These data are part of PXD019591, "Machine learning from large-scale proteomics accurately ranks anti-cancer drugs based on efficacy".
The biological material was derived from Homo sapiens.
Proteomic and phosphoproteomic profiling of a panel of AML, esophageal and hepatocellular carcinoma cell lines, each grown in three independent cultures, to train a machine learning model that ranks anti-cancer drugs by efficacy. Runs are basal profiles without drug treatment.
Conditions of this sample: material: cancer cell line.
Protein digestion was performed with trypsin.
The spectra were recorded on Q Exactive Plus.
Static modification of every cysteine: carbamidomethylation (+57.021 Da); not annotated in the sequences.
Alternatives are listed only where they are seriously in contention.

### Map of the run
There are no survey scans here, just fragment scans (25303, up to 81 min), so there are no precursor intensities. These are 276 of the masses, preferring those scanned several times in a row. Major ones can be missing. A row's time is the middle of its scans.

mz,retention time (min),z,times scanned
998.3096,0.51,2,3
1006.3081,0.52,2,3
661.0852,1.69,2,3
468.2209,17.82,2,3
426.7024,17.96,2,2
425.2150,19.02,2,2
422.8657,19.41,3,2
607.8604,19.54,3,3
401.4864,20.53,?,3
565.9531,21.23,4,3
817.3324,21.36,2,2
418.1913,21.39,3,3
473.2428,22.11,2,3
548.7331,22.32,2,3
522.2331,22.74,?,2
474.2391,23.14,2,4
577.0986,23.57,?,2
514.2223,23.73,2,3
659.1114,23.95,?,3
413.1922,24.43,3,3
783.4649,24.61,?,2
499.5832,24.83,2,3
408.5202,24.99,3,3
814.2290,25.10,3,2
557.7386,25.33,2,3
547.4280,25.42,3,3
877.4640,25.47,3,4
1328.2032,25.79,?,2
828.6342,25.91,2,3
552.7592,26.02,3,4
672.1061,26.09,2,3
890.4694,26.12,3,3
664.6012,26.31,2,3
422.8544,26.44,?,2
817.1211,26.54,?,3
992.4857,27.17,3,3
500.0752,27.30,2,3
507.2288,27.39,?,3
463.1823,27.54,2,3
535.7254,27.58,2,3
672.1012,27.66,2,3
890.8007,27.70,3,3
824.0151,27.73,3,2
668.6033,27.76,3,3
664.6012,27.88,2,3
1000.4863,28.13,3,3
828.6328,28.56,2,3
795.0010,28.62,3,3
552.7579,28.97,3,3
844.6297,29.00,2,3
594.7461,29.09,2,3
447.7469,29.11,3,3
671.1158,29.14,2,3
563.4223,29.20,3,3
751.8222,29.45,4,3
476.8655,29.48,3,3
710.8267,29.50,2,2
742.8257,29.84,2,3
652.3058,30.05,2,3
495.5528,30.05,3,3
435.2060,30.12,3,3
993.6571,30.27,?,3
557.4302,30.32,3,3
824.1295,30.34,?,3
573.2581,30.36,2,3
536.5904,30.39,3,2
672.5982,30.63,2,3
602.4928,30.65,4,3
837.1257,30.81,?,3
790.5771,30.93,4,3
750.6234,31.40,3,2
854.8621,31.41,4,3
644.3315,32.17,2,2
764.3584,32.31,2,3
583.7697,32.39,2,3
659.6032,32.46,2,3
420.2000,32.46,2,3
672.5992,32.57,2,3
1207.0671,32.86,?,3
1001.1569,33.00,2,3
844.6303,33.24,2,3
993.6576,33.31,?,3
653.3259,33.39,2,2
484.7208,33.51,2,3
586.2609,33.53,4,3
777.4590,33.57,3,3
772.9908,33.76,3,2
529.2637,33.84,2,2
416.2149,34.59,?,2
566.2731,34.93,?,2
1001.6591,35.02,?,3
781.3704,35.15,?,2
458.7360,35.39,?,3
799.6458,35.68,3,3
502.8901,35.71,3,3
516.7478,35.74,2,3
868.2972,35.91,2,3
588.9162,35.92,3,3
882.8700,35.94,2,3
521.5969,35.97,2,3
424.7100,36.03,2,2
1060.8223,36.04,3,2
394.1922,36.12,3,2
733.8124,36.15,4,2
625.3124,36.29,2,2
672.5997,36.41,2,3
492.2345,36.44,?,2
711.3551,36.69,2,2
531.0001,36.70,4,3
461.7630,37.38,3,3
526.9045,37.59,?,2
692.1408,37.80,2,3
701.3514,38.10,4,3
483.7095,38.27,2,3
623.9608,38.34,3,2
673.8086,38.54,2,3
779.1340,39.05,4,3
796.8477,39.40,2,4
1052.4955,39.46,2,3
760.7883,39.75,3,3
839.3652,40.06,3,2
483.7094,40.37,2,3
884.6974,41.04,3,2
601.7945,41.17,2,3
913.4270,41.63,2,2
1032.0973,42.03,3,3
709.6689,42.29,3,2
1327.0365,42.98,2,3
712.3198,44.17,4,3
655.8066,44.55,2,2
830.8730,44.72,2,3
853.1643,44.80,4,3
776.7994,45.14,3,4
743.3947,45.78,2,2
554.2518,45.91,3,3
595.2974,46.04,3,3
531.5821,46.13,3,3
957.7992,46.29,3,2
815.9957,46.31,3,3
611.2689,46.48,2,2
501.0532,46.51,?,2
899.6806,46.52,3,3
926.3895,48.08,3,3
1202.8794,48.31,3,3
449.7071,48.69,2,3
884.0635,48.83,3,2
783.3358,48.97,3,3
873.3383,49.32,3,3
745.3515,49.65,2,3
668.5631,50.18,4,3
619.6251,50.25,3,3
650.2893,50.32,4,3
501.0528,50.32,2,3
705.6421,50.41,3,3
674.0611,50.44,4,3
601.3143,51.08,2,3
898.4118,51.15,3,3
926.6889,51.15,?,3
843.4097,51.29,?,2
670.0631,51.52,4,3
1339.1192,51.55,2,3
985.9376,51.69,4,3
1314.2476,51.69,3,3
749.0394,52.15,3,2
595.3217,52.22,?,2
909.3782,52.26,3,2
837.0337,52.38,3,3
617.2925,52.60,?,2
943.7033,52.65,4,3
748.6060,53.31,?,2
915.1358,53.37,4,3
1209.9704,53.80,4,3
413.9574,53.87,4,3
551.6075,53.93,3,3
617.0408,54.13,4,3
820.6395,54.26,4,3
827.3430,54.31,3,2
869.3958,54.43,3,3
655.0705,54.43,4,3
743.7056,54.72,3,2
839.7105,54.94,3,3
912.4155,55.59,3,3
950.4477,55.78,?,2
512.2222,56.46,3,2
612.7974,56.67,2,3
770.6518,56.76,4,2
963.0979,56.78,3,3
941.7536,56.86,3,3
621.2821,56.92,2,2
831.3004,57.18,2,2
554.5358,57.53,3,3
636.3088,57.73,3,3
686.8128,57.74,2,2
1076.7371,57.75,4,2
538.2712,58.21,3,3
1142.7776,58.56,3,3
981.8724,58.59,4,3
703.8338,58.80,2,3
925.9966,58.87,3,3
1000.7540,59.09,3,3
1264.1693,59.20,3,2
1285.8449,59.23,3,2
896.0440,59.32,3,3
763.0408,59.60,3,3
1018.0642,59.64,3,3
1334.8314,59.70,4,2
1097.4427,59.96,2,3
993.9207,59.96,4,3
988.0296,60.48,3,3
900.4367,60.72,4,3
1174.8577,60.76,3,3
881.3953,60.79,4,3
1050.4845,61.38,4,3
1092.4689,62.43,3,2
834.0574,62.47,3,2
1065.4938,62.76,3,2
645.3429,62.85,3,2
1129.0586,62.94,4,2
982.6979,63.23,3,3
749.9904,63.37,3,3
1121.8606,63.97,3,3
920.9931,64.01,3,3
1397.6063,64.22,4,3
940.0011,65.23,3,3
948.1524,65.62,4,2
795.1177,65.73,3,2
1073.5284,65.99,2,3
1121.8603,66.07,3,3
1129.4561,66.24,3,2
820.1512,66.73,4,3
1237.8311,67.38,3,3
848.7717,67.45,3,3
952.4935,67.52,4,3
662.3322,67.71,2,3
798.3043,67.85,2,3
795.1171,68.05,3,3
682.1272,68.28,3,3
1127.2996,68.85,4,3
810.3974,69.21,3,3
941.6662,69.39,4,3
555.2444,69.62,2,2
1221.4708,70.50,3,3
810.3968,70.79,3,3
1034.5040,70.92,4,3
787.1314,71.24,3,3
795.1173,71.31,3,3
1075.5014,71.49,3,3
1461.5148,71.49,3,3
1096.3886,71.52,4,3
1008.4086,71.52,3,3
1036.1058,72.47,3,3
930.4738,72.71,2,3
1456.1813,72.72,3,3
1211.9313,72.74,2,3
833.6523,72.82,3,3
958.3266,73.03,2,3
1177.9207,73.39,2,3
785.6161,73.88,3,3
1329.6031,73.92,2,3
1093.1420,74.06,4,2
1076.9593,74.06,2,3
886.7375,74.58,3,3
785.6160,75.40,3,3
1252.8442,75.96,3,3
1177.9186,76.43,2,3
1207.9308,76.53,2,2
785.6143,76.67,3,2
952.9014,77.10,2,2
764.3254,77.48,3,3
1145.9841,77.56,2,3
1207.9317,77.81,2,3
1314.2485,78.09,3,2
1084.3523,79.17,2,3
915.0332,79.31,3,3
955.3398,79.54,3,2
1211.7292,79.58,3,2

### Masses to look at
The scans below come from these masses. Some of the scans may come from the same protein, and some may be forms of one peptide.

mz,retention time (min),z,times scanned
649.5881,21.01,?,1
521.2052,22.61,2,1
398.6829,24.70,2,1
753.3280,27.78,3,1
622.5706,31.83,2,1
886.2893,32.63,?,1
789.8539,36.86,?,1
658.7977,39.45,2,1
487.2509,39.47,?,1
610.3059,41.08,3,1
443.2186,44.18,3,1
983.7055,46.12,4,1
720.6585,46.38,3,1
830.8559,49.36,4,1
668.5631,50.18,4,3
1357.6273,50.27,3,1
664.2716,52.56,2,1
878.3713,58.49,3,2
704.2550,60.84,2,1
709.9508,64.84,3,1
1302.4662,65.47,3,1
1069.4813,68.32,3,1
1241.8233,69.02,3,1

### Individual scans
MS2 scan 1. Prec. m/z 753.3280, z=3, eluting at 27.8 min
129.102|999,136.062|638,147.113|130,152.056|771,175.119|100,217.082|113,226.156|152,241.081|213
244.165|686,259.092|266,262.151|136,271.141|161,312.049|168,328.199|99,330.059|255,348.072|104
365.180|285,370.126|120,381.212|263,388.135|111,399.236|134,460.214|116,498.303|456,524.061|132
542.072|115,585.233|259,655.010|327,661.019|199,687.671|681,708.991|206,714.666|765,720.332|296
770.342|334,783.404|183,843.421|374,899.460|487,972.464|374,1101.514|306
Match: KAQAVSEEEEEEEGKSSS[Phospho]PK
Probability: 0.75
Lower-ranked matches: KAQAVSEEEEEEEGKS[Phospho]SSPK, 0.15; KAQAVSEEEEEEEGKSS[Phospho]SPK, 0.10
Protein: ATP-dependent RNA helicase DDX24 (DDX24, Q9GZR7)
Ions assigned for the leading candidate: 129.102 = y1-H2O | 244.165 = y2 | 498.303 = b5 | 972.464 = b9 | 843.421 = b8 | 770.342 = y7 | 1101.514 = b10 | 585.233 = y5 | 271.141 = AQA internal | 226.156 = y2-H2O | 399.236 = b4 | 147.113 = y1 | 370.126 = EEE-H2O internal | 388.135 = EEE internal | 328.199 = b3

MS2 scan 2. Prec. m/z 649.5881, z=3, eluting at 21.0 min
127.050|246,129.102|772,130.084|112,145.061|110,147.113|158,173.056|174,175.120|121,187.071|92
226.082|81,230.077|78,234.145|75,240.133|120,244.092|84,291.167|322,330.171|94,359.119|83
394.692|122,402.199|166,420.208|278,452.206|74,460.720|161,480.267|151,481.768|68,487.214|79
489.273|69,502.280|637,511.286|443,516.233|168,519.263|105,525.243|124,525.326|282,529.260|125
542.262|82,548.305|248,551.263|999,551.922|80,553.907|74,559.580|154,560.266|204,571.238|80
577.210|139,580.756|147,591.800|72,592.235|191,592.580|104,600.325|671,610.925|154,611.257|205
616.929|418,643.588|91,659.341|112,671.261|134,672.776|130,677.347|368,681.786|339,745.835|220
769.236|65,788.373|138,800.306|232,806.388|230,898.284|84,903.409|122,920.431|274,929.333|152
Match: GDGEKS[Phospho]DEENEEKEGSK
Probability: 0.99
Lower-ranked matches: none found
Protein: DNA-directed RNA polymerase III subunit RPC7 (POLR3G, O15318)
Ions assigned: 129.102 = y1-H2O | 616.929 = precursor-H3PO4^3 | 677.347 = y6 | 681.786 = y12-H3PO4^2 | 291.167 = y3 | 420.208 = y4 | 920.431 = y8 | 548.305 = y5 | 800.306 = b8-H3PO4 | 806.388 = y7 | 745.835 = y13-H3PO4^2 | 592.235 = y15^3 | 173.056 = b2 | 516.233 = y9-H2O^2 | 402.199 = y4-H2O | 460.720 = y8^2 | 147.113 = y1 | 580.756 = y10-H2O^2 | 788.373 = y7-H2O | 671.261 = b7-H3PO4 | 525.243 = y9^2 | 903.409 = y8-NH3 | 394.692 = y7-H2O^2 | 659.341 = y6-H2O | 145.061 = a2 | 330.171 = y6-H2O^2 | 187.071 = GE internal | 643.588 = precursor-H2O^3 | 244.092 = EN internal | 898.284 = b8 | 359.119 = b4 | 226.082 = EN-H2O internal | 487.214 = b5 | 230.077 = b3 | 234.145 = y2 | 452.206 = y8-NH3^2 | 769.236 = b7

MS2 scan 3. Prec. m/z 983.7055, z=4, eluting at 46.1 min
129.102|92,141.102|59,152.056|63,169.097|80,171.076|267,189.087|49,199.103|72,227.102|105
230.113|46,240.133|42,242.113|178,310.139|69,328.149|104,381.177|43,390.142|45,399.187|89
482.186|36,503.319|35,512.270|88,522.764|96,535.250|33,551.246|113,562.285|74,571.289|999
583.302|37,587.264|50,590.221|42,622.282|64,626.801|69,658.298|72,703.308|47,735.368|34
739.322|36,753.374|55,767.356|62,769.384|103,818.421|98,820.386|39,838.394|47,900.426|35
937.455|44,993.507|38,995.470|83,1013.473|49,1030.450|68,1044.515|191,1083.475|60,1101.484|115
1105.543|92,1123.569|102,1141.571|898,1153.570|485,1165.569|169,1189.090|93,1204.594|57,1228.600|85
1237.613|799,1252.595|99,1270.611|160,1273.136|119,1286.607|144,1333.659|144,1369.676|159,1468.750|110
Match: STAPETAIECTQAPAPAS[Phospho]EDEKVVVEPPEGEEKVEK
Probability: 0.90
Lower-ranked matches: none found
Protein: Chromodomain-helicase-DNA-binding protein 4 (CHD4, Q14839)
Ions assigned: 571.289 = y10^2 | 1141.571 = y10 | 1237.613 = y23-H3PO4^2 | 1153.570 = y21-H3PO4^2 | 171.076 = b2-H2O | 1044.515 = y9 | 242.113 = b3-H2O | 1270.611 = y11 | 1369.676 = y12 | 1286.607 = y23^2 | 1273.136 = y24-H3PO4^2 | 1468.750 = y13 | 227.102 = PE internal | 328.149 = PET internal | 1123.569 = y10-H2O | 1252.595 = y11-H2O | 818.421 = y7 | 522.764 = y9^2 | 1189.090 = y22-H3PO4^2 | 129.102 = y1-H2O | 399.187 = TAPE internal | 512.270 = PETAI internal | 169.097 = AP internal | 562.285 = y10-H2O^2 | 658.298 = b7 | 310.139 = PET-H2O internal | 626.801 = y11-H2O^2 | 141.102 = AP-CO internal | 753.374 = b8-H2O | 587.264 = b6 | 189.087 = b2 | 230.113 = TQ internal | 390.142 = CTQ internal | 381.177 = PPEG internal | 240.133 = APA internal | 900.426 = b9 | 503.319 = y4

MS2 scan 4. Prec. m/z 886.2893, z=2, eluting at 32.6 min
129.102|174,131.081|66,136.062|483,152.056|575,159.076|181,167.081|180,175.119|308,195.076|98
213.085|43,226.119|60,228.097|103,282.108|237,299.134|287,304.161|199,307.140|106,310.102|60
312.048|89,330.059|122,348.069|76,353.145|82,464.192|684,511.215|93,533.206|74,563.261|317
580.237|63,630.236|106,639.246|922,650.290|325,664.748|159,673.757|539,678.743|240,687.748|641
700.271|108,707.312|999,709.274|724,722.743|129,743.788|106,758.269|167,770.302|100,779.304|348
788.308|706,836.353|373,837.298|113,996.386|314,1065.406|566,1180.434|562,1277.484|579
Match: ASAS[Phospho]PDS[Phospho]CEGSVCER
Probability: 0.99
Lower-ranked matches: none found
Protein: Zinc finger protein Gfi-1 (GFI1, Q99684)
Ions assigned: 707.312 = y6 | 639.246 = y11-H3PO4^2 | 464.192 = y3 | 1277.484 = y11-H3PO4 | 1065.406 = y9-H3PO4 | 1180.434 = y10-H3PO4 | 836.353 = y7 | 650.290 = y5 | 563.261 = y4 | 996.386 = y8 | 175.119 = y1 | 299.134 = b4-H3PO4 | 304.161 = y2 | 159.076 = b2 | 758.269 = y13-H3PO4^2 | 722.743 = y12-H3PO4^2 | 837.298 = precursor-H3PO4^2 | 511.215 = b6-H3PO4 | 533.206 = y9-H3PO4^2 | 131.081 = a2 | 213.085 = PD internal

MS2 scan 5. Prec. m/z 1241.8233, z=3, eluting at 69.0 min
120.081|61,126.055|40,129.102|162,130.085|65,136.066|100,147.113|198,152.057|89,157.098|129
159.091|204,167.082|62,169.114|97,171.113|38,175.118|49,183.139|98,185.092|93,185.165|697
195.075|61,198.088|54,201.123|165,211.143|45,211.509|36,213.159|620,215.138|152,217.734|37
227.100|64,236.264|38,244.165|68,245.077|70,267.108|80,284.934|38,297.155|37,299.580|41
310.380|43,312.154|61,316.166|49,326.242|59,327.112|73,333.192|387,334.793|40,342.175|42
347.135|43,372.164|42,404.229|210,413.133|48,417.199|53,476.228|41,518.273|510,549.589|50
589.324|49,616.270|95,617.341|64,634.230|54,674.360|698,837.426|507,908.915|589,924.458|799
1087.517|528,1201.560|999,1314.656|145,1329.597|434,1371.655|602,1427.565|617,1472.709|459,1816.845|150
Match: LVLS[Phospho]ES[Phospho]CSRDSMSS[Phospho]QPSCTGLNYSYGVNAWK
Probability: 0.15
Lower-ranked matches: LVLS[Phospho]ES[Phospho]CSRDSMS[Phospho]SQPSCTGLNYSYGVNAWK, 0.15; LVLS[Phospho]ESCS[Phospho]RDSMSS[Phospho]QPSCTGLNYSYGVNAWK, 0.15; LVLS[Phospho]ESCS[Phospho]RDSMS[Phospho]SQPSCTGLNYSYGVNAWK, 0.15
Protein: Zinc finger MYM-type protein 3 (ZMYM3, Q14202), if the peptide is right
Ions assigned for the leading candidate: 1201.560 = y10 | 924.458 = y8 | 674.360 = y6 | 185.165 = a2 | 213.159 = b2 | 1427.565 = b12-H3PO4 | 1371.655 = y12 | 908.915 = y16^2 | 1087.517 = y9 | 518.273 = y4 | 837.426 = y7 | 1472.709 = y13 | 333.192 = y2 | 404.229 = y3 | 159.091 = immonium W | 147.113 = y1 | 129.102 = y1-H2O | 1816.845 = y16 | 1314.656 = y11 | 157.098 = GV internal | 616.270 = PSCTGL internal | 185.092 = PS internal | 130.085 = y1-NH3 | 617.341 = y5 | 167.082 = PS-H2O internal | 326.242 = b3 | 316.166 = y2-NH3 | 372.164 = NAW internal | 342.175 = GVNA internal | 171.113 = GL internal

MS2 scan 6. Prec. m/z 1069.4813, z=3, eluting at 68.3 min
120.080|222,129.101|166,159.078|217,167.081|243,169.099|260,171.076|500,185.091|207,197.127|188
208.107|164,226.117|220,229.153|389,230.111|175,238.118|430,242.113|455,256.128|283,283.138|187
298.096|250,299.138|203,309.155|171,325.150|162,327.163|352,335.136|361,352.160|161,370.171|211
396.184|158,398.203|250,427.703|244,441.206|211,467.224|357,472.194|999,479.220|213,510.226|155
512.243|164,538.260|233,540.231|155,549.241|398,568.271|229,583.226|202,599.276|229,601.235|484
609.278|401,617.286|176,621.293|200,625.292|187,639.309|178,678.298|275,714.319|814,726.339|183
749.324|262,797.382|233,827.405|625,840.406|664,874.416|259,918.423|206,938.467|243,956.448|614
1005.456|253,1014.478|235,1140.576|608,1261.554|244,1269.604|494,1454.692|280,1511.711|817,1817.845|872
Match: S[Phospho]TAPSAAASASASAAASSPAGGGAEALELLEHCGV
Probability: 0.55
Lower-ranked matches: ST[Phospho]APSAAASASASAAASSPAGGGAEALELLEHCGV, 0.20; STAPS[Phospho]AAASASASAAASSPAGGGAEALELLEHCGV, 0.10
Protein: Transcription intermediary factor 1-beta (TRIM28, Q13263)
Ions assigned for the leading candidate: 472.194 = y4 | 1511.711 = y15 | 714.319 = y6 | 840.406 = y17^2 | 827.405 = y7 | 956.448 = y8 | 1140.576 = y10 | 171.076 = b2-H3PO4 | 1269.604 = y11 | 601.235 = y5 | 242.113 = b3-H3PO4 | 238.118 = APS-H2O internal | 335.136 = y3 | 327.163 = APSA internal | 256.128 = APS internal | 1454.692 = y14 | 298.096 = HC internal | 398.203 = PSAAA internal | 167.081 = PS-H2O internal | 797.382 = b10-H3PO4 | 568.271 = b7-H3PO4 | 226.117 = PAG internal | 185.091 = PS internal | 918.423 = y19-H2O^2 | 583.226 = y5-H2O | 283.138 = PAGG internal | 726.339 = b9-H3PO4 | 639.309 = b8-H3PO4 | 230.111 = SAA internal

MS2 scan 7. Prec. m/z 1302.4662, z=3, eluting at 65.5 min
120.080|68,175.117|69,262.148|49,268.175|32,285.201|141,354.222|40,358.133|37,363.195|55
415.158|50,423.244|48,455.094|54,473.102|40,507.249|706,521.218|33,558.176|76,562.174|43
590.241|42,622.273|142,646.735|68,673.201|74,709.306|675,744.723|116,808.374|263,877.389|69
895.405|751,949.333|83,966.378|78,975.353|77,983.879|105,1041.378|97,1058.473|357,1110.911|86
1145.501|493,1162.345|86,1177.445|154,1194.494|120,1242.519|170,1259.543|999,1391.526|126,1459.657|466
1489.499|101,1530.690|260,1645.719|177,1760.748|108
Match: KRS[Phospho]S[Phospho]S[Phospho]EDDDLDVES[Phospho]DFDDASINSYSVSDGSTSR
Probability: 0.35
Lower-ranked matches: none found
Protein: Chromodomain-helicase-DNA-binding protein 4 (CHD4, Q14839), if the peptide is right
Ions assigned: 1259.543 = y12 | 895.405 = y9 | 507.249 = y5 | 709.306 = y7 | 1145.501 = y11 | 1459.657 = y14 | 1058.473 = y10 | 808.374 = y8 | 1530.690 = y15 | 1645.719 = y16 | 1242.519 = y12-NH3 | 622.273 = y6 | 285.201 = b2 | 744.723 = b11^2 | 1760.748 = y17 | 1489.499 = b12-H3PO4 | 1162.345 = b9-H3PO4 | 877.389 = y9-H2O | 175.117 = y1 | 120.080 = immonium F | 363.195 = y3 | 262.148 = y2 | 354.222 = b3-H3PO4 | 521.218 = b4-H3PO4 | 268.175 = b2-NH3

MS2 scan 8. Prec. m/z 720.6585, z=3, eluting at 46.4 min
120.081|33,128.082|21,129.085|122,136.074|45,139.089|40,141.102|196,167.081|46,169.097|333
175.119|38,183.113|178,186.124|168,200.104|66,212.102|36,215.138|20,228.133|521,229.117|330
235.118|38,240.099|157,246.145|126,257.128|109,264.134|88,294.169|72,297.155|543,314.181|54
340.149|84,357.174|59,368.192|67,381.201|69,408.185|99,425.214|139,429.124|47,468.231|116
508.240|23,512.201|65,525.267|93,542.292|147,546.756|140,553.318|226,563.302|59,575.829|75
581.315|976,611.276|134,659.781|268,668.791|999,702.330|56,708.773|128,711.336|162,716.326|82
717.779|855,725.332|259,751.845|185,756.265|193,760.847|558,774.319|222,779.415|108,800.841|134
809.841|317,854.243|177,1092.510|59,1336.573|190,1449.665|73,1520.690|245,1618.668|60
Match: RHSSLPTES[Phospho]DEDIAPAQQV
Probability: 0.98
Lower-ranked matches: none found
Protein: AP-3 complex subunit delta-1 (AP3D1, O14617)
Ions assigned: 668.791 = b12-H3PO4^2 | 581.315 = b5 | 717.779 = b12^2 | 760.847 = b14-H3PO4^2 | 297.155 = PAQ internal | 228.133 = y2-H2O | 169.097 = AP internal | 229.117 = y2-NH3 | 809.841 = b14^2 | 725.332 = b13-H3PO4^2 | 1520.690 = b14-H3PO4 | 553.318 = a5 | 774.319 = b13^2 | 141.102 = AP-CO internal | 1336.573 = b12-H3PO4 | 542.292 = y5 | 546.756 = b10-H3PO4^2 | 425.214 = HSSL internal | 611.276 = b11-H3PO4^2 | 800.841 = b14-H2O^2 | 708.773 = b12-H2O^2 | 246.145 = y2 | 468.231 = b4 | 779.415 = b7 | 525.267 = y5-NH3 | 1449.665 = b13-H3PO4 | 294.169 = b2 | 381.201 = b3 | 368.192 = APAQ internal | 200.104 = AQ internal | 1618.668 = b14 | 563.302 = b5-H2O | 357.174 = y3-NH3 | 1092.510 = b10-H3PO4

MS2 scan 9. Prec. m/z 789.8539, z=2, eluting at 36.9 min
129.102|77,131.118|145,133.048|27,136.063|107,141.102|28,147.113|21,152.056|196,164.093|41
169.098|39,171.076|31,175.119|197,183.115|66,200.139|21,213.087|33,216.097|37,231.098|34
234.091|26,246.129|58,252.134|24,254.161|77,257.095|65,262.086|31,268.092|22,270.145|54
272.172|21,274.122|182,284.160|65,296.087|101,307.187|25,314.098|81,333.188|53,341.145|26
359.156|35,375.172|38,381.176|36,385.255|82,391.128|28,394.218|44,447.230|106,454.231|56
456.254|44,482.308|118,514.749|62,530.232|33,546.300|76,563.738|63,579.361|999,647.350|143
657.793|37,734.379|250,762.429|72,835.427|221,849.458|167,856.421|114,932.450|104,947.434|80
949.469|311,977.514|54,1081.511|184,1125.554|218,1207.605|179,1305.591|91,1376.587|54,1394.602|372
Match: ICTEQSNS[Phospho]PPPIR
Probability: 0.95
Lower-ranked matches: none found
Protein: Tyrosine-protein phosphatase non-receptor type 14 (PTPN14, Q15678)
Ions assigned: 579.361 = y5 | 175.119 = y1 | 274.122 = b2 | 1207.605 = y11-H3PO4 | 849.458 = y8-H3PO4 | 482.308 = y4 | 1305.591 = y11 | 385.255 = y3 | 947.434 = y8 | 762.429 = y7-H3PO4 | 246.129 = a2 | 977.514 = y9-H3PO4 | 375.172 = b3 | 359.156 = TEQ internal | 391.128 = CTE internal | 341.145 = TEQ-H2O internal

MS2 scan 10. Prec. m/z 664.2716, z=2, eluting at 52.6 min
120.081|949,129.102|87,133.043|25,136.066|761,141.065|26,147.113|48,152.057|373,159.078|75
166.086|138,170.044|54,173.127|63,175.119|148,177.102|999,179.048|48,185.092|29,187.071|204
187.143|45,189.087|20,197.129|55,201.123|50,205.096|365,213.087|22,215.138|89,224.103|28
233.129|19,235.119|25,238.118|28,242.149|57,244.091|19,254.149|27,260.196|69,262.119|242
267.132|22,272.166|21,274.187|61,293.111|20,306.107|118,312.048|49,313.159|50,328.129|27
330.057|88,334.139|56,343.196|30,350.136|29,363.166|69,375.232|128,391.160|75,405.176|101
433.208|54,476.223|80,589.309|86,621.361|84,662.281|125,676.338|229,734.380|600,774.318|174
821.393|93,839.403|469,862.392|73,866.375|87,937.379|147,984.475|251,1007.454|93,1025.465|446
Match: GFGEYSRS[Phospho]PTF
Probability: 0.95
Lower-ranked matches: none found
Protein: BRCA1-A complex subunit Abraxas 1 (ABRAXAS1, Q6UWZ7)
Ions assigned: 177.102 = a2 | 120.081 = immonium F | 839.403 = y7-H3PO4 | 1025.465 = y9-H3PO4 | 205.096 = b2 | 262.119 = b3 | 676.338 = y6-H3PO4 | 187.071 = GE internal | 774.318 = y6 | 937.379 = y7 | 166.086 = y1 | 866.375 = b8-H3PO4 | 589.309 = y5-H3PO4 | 391.160 = b4 | 363.166 = a4 | 334.139 = FGE internal | 433.208 = y4-H3PO4 | 350.136 = GEY internal | 267.132 = y2 | 293.111 = EY internal

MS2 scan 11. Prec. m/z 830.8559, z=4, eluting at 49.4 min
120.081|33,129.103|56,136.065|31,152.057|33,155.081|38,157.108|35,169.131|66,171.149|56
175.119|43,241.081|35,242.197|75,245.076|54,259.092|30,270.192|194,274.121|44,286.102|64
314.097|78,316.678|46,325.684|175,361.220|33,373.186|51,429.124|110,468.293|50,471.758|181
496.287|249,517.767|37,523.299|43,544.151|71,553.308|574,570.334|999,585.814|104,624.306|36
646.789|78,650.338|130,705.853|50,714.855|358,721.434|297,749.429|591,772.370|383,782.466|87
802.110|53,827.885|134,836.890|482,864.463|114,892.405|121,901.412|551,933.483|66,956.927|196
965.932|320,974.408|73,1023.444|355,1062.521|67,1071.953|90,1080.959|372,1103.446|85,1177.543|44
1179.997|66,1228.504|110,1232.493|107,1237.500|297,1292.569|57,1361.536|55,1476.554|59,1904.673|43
Match: no confident match

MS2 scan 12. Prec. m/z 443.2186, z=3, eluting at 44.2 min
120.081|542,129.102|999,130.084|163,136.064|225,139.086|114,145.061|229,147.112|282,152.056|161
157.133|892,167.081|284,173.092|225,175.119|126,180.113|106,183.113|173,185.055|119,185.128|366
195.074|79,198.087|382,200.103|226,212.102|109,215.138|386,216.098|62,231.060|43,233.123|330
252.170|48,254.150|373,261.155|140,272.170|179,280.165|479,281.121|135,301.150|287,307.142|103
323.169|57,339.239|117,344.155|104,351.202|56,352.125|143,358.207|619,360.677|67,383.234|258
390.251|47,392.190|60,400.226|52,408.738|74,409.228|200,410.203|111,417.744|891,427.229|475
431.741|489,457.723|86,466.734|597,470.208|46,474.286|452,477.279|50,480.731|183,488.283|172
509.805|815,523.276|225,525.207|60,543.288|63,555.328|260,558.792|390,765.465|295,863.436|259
Match: IAIS[Phospho]PLKS[Phospho]PNK
Probability: 0.99
Lower-ranked matches: none found
Protein: Protein lin-54 homolog (LIN54, Q6MZP7)
Ions assigned: 129.102 = y1-H2O | 157.133 = a2 | 358.207 = y3 | 466.734 = y8-H3PO4^2 | 427.229 = y4-H3PO4 | 558.792 = y10-H3PO4^2 | 185.128 = b2 | 765.465 = y7-H3PO4 | 147.112 = y1 | 555.328 = y5-H3PO4 | 863.436 = y7 | 383.234 = y7-H3PO4^2 | 523.276 = y9-H3PO4^2 | 352.125 = AIS[Phospho] internal | 261.155 = y2 | 339.239 = PLK internal | 525.207 = y4

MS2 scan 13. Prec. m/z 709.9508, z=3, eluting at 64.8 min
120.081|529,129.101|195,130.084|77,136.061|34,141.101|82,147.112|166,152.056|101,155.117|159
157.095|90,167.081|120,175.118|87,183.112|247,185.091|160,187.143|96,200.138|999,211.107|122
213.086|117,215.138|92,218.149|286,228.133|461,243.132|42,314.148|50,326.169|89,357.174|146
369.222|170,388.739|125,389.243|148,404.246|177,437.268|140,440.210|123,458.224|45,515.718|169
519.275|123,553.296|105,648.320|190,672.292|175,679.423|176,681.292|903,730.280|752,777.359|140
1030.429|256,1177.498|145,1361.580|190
Match: NLETLPSFS[Phospho]S[Phospho]DEEDSVAK
Probability: 0.40
Lower-ranked matches: NLETLPS[Phospho]FSS[Phospho]DEEDSVAK, 0.30; NLETLPS[Phospho]FS[Phospho]SDEEDSVAK, 0.30
Protein: Proline-rich protein 12 (PRR12, Q9ULL5)
Ions assigned for the leading candidate: 200.138 = a2 | 730.280 = y13-H3PO4^2 | 120.081 = immonium F | 228.133 = b2 | 218.149 = y2 | 129.101 = y1-H2O | 648.320 = y6 | 404.246 = y4 | 147.112 = y1 | 185.091 = PS internal | 357.174 = b3 | 777.359 = y7 | 519.275 = y5 | 440.210 = b4-H2O | 211.107 = b2-NH3 | 167.081 = PS-H2O internal | 553.296 = b5-H2O | 187.143 = TL-CO internal | 215.138 = TL internal | 157.095 = PS-CO internal | 130.084 = y1-NH3 | 458.224 = b4 | 243.132 = LE internal

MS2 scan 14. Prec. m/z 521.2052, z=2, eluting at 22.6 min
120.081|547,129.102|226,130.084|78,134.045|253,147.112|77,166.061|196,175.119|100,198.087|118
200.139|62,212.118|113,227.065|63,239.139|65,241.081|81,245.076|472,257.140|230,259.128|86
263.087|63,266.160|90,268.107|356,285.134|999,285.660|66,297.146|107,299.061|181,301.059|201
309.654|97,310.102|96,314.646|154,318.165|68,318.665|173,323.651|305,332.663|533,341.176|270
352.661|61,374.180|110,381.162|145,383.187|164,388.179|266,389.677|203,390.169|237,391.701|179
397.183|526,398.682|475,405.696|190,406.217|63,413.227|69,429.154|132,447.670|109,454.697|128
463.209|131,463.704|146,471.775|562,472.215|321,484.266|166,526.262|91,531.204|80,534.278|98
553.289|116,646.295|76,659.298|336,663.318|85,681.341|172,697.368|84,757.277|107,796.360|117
Match: FHKAS[Phospho]QED
Probability: 0.99
Lower-ranked matches: none found
Protein: Nucleolar protein 56 (NOP56, O00567)
Ions assigned: 285.134 = b2 | 120.081 = immonium F | 398.682 = y7-H3PO4^2 | 245.076 = y2-H2O | 659.298 = y6-H3PO4 | 472.215 = precursor-H3PO4^2 | 341.176 = b6-H3PO4^2 | 134.045 = y1 | 390.169 = b6^2 | 257.140 = a2 | 405.696 = b7-H3PO4^2 | 681.341 = b6-H3PO4 | 484.266 = b4 | 381.162 = b6-H2O^2 | 796.360 = y7-H3PO4 | 553.289 = b5-H3PO4 | 447.670 = y7^2 | 757.277 = y6 | 266.160 = HK internal | 531.204 = y5-H3PO4 | 413.227 = b3 | 263.087 = y2 | 200.139 = KA internal

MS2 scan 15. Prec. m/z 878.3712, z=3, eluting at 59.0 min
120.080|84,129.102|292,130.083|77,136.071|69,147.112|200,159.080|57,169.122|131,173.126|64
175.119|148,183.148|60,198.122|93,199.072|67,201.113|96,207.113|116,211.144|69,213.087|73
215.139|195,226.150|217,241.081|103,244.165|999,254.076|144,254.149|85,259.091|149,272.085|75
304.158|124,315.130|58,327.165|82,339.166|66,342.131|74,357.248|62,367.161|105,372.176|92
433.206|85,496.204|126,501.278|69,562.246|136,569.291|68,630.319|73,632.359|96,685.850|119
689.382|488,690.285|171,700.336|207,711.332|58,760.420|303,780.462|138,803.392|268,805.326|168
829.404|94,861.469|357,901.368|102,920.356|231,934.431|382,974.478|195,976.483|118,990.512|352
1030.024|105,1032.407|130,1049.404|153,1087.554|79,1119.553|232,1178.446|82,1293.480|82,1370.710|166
Match: S[Phospho]FSKEELMSS[Phospho]DLEETAGSTSIPK
Probability: 0.50
Lower-ranked matches: S[Phospho]FSKEELMS[Phospho]SDLEETAGSTSIPK, 0.25; SFS[Phospho]KEELMSS[Phospho]DLEETAGSTSIPK, 0.15; SFS[Phospho]KEELMS[Phospho]SDLEETAGSTSIPK, 0.05
Protein: Nucleolar protein 56 (NOP56, O00567)
Ions assigned for the leading candidate: 244.165 = y2 | 689.382 = y7 | 934.431 = b8-H3PO4 | 861.469 = y9 | 990.512 = y10 | 760.420 = y8 | 129.102 = y1-H2O | 803.392 = b7-H3PO4 | 1119.553 = y11 | 147.112 = y1 | 259.091 = EE internal | 1032.407 = b8 | 241.081 = EE-H2O internal | 901.368 = b7 | 632.359 = y6 | 372.176 = EEL internal | 120.080 = immonium F | 211.144 = IP internal | 357.248 = y3 | 183.148 = IP-CO internal

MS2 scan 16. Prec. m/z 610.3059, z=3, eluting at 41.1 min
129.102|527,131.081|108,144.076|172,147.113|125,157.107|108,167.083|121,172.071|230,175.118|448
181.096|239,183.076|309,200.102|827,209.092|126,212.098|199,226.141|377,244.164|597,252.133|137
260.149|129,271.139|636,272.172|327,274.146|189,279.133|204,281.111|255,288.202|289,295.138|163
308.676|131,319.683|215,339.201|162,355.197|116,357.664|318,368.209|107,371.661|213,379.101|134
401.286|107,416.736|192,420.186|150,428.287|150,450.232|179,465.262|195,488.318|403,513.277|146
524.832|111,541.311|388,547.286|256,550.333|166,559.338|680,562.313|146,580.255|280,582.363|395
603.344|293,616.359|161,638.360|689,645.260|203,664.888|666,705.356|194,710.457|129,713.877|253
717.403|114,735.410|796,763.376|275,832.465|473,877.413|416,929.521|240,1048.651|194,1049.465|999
Match: SAPTAPT[Phospho]PPPPPPPATPR
Probability: 0.65
Lower-ranked matches: S[Phospho]APTAPTPPPPPPPATPR, 0.20; SAPT[Phospho]APTPPPPPPPATPR, 0.10
Protein: Zinc finger MYM-type protein 3 (ZMYM3, Q14202)
Ions assigned for the leading candidate: 735.410 = y7 | 638.360 = y6 | 832.465 = y8 | 175.118 = y1 | 541.311 = y5 | 272.172 = y2 | 929.521 = y9 | 319.683 = y6^2 | 645.260 = PTAPT[Phospho]P internal | 465.262 = y9^2 | 705.356 = b8-H3PO4 | 416.736 = y8^2 | 562.313 = y11^2 | 717.403 = y7-H2O | 131.081 = a2 | 157.107 = y1-H2O | 368.209 = y7^2

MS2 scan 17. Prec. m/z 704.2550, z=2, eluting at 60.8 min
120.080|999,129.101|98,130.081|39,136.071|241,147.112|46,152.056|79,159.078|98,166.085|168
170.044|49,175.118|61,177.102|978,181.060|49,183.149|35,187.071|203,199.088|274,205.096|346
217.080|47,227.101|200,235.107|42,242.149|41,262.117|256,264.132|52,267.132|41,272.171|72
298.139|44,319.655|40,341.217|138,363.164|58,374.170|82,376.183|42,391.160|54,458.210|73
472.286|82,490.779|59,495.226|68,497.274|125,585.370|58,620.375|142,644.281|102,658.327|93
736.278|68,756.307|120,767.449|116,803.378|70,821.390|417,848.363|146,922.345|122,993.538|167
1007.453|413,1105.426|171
Relative to scan 10, the neutral mass is about 79.97 Da heavier. Shared peaks include scan 10's b2, b3, b4, y1 and y2.
Match: GFGEYS[Phospho]RS[Phospho]PTF
Probability: 0.80
Lower-ranked matches: GFGEY[Phospho]SRS[Phospho]PTF, 0.10
Protein: BRCA1-A complex subunit Abraxas 1 (ABRAXAS1, Q6UWZ7)
Ions assigned for the leading candidate: 120.080 = immonium F | 177.102 = a2 | 205.096 = b2 | 262.117 = b3 | 187.071 = GE internal | 1105.426 = y9-H3PO4 | 166.085 = y1 | 756.307 = y6-H3PO4 | 363.164 = a4 | 391.160 = b4 | 267.132 = y2

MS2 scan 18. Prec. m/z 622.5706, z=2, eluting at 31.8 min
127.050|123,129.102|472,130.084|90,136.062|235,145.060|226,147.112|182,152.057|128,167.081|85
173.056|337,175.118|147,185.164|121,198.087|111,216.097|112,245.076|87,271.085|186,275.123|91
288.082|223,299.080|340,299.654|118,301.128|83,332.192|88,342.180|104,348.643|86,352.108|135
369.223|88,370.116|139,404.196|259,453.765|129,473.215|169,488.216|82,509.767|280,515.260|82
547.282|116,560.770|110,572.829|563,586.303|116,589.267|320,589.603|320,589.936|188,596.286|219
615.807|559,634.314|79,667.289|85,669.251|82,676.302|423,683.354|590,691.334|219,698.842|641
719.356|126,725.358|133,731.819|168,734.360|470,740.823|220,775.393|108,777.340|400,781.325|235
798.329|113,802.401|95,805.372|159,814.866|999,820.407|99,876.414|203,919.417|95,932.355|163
Match: none found

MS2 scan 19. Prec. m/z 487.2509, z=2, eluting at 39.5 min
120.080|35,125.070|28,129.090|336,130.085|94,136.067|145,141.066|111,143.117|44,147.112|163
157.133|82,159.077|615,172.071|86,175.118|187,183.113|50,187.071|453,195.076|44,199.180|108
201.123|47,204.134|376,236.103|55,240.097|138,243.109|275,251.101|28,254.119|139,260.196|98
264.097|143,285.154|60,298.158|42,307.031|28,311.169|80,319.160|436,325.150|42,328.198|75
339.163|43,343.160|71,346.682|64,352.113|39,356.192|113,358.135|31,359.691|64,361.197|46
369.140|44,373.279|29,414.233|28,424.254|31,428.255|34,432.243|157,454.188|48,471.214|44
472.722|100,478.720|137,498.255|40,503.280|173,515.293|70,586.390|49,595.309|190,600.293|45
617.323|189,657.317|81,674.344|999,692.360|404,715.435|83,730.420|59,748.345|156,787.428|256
Match: ADGVGIEQGK
Probability: 0.60
Lower-ranked matches: none found
Protein: Leucine-rich repeat transmembrane protein CCDC168 (CCDC168, Q8NDH2), if the peptide is right
Ions assigned: 159.077 = a2 | 187.071 = b2 | 204.134 = y2 | 787.428 = y8 | 147.112 = y1 | 130.085 = y1-NH3 | 343.160 = b4 | 325.150 = b4-H2O

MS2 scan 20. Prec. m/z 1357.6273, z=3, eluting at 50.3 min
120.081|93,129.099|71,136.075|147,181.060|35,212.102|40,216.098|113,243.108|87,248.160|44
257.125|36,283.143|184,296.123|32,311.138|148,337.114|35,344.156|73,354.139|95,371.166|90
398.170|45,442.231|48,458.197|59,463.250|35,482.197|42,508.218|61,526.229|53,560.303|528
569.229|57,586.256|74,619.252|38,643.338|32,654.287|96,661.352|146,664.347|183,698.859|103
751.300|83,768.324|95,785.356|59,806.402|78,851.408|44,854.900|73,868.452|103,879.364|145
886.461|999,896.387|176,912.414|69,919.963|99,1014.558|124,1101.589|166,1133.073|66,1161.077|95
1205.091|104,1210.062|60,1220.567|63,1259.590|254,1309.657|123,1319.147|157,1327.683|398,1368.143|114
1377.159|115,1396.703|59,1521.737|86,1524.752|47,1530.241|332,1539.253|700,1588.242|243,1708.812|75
Match: FYSQQNQPNLDTQSGPESLLNSQS[Phospho]PESKPQTPSQTK
Probability: 0.98
Lower-ranked matches: none found
Protein: Zinc finger MYM-type protein 3 (ZMYM3, Q14202)
Ions assigned: 886.461 = y8 | 1539.253 = y29-H3PO4^2 | 560.303 = y5 | 1327.683 = y12 | 1588.242 = y29^2 | 283.143 = a2 | 664.347 = y12^2 | 896.387 = b7 | 1101.589 = y10 | 311.138 = b2 | 136.075 = immonium Y | 661.352 = y6 | 879.364 = b7-NH3 | 1014.558 = y9 | 1377.159 = y26-H3PO4^2 | 216.098 = SQ internal | 1205.091 = y23-H3PO4^2 | 868.452 = y8-H2O | 698.859 = y13-H3PO4^2 | 919.963 = y17-H3PO4^2 | 654.287 = b5 | 768.324 = b6 | 120.081 = immonium F | 371.166 = QQN internal | 243.108 = QN internal | 751.300 = b6-NH3 | 806.402 = y15-H3PO4^2 | 344.156 = SQQ internal | 912.414 = y16^2 | 1133.073 = y21-H3PO4^2 | 1220.567 = b10 | 508.218 = b4-H2O | 458.197 = SQQN internal | 1396.703 = y13-H3PO4 | 526.229 = b4 | 442.231 = PESK internal | 1524.752 = y14-H3PO4 | 398.170 = b3 | 248.160 = y2 | 212.102 = PN internal | 257.125 = QQ internal | 463.250 = y4 | 643.338 = y6-H2O

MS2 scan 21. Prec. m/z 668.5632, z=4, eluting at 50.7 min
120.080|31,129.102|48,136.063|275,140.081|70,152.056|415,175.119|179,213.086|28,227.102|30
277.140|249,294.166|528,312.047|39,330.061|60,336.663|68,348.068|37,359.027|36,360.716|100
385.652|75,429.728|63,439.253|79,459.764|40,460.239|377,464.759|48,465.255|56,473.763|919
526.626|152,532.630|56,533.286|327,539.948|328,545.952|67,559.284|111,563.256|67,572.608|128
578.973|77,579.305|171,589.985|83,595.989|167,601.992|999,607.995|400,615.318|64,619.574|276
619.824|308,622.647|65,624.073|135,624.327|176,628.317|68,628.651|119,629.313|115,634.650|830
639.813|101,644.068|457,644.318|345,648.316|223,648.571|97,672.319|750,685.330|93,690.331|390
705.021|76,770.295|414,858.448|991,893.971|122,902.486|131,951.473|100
Match: not identified

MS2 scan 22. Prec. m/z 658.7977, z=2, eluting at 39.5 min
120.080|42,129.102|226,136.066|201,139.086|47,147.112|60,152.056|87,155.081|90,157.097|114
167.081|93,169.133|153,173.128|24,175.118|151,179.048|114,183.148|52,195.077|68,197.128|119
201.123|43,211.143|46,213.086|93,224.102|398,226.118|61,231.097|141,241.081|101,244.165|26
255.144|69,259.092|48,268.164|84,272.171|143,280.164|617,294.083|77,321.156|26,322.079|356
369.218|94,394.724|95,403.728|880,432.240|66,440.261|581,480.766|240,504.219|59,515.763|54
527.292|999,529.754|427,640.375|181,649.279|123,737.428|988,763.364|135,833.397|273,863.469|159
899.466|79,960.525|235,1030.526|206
Match: EEPGS[Phospho]PLSPAPR
Probability: 0.99
Lower-ranked matches: none found
Protein: MORF4 family associated protein 1 like 2 (MRFAP1L2, B2RBV5)
Ions assigned: 527.292 = y5 | 737.428 = y7 | 403.728 = y8-H3PO4^2 | 440.261 = y4 | 529.754 = y10^2 | 322.079 = PGS[Phospho] internal | 480.766 = y10-H3PO4^2 | 960.525 = y10-H3PO4 | 640.375 = y6 | 863.469 = y9-H3PO4 | 175.118 = y1 | 272.171 = y2 | 231.097 = a2 | 241.081 = b2-H2O | 369.218 = y7^2 | 155.081 = PG internal | 255.144 = y2-NH3 | 432.240 = y9-H3PO4^2 | 183.148 = PL-CO internal | 259.092 = b2 | 211.143 = PL internal | 201.123 = LS internal | 173.128 = LS-CO internal

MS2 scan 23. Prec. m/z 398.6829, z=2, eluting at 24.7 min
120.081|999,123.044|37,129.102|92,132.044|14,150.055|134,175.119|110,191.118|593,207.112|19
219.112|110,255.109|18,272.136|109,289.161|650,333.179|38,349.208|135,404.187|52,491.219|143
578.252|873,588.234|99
Match: AFSSDNR
Probability: 0.99
Lower-ranked matches: none found
Protein: Small ribosomal subunit protein RACK1 (RACK1, P63244)
Ions assigned: 120.081 = immonium F | 578.252 = y5 | 289.161 = y2 | 191.118 = a2 | 491.219 = y4 | 219.112 = b2 | 175.119 = y1 | 272.136 = y2-NH3 | 404.187 = y3

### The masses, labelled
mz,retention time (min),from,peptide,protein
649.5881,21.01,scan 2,GDGEKS[Phospho]DEENEEKEGSK,POLR3G
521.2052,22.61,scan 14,FHKAS[Phospho]QED,NOP56
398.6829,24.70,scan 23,AFSSDNR,RACK1
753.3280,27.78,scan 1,KAQAVSEEEEEEEGKSSS[Phospho]PK (site uncertain),DDX24
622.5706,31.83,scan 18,unknown,-
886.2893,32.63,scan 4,ASAS[Phospho]PDS[Phospho]CEGSVCER,GFI1
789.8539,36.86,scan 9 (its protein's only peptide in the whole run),ICTEQSNS[Phospho]PPPIR,PTPN14 (rests on one peptide)
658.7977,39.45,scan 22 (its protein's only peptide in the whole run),EEPGS[Phospho]PLSPAPR,MRFAP1L2 (rests on one peptide)
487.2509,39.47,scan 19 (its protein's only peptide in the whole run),ADGVGIEQGK (uncertain),"CCDC168, if the peptide is right (rests on one peptide)"
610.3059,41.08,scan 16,SAPTAPT[Phospho]PPPPPPPATPR (site uncertain),ZMYM3
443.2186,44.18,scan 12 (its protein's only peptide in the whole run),IAIS[Phospho]PLKS[Phospho]PNK,LIN54 (rests on one peptide)
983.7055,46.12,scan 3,STAPETAIECTQAPAPAS[Phospho]EDEKVVVEPPEGEEKVEK,CHD4
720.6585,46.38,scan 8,RHSSLPTES[Phospho]DEDIAPAQQV,AP3D1
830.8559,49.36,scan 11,unknown,-
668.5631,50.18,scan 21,unknown,-
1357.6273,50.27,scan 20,FYSQQNQPNLDTQSGPESLLNSQS[Phospho]PESKPQTPSQTK,ZMYM3
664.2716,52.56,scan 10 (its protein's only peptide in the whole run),GFGEYSRS[Phospho]PTF,ABRAXAS1 (rests on one peptide)
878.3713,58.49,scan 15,S[Phospho]FSKEELMSS[Phospho]DLEETAGSTSIPK (site uncertain),NOP56
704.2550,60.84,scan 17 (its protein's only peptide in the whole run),GFGEYS[Phospho]RS[Phospho]PTF (site uncertain),ABRAXAS1 (rests on one peptide)
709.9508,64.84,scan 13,NLETLPSFS[Phospho]S[Phospho]DEEDSVAK (site uncertain),PRR12
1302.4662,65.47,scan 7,KRS[Phospho]S[Phospho]S[Phospho]EDDDLDVES[Phospho]DFDDASINSYSVSDGSTSR (only a guess),"CHD4, if the peptide is right"
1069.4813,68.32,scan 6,S[Phospho]TAPSAAASASASAAASSPAGGGAEALELLEHCGV (site uncertain),TRIM28
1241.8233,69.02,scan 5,LVLS[Phospho]ES[Phospho]CSRDSMSS[Phospho]QPSCTGLNYSYGVNAWK (only a guess),"ZMYM3, if the peptide is right"

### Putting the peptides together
- Scans 14 and 15: 2 peptides of Nucleolar protein 56 (NOP56, O00567). These scans cover residues 511-533 and 587-594 of its 594 residues.
- Scans 16 and 20: 2 peptides of Zinc finger MYM-type protein 3 (ZMYM3, Q14202). These scans cover residues 751-786 and 811-828 of its 1370 residues. Scan 5 may belong here too.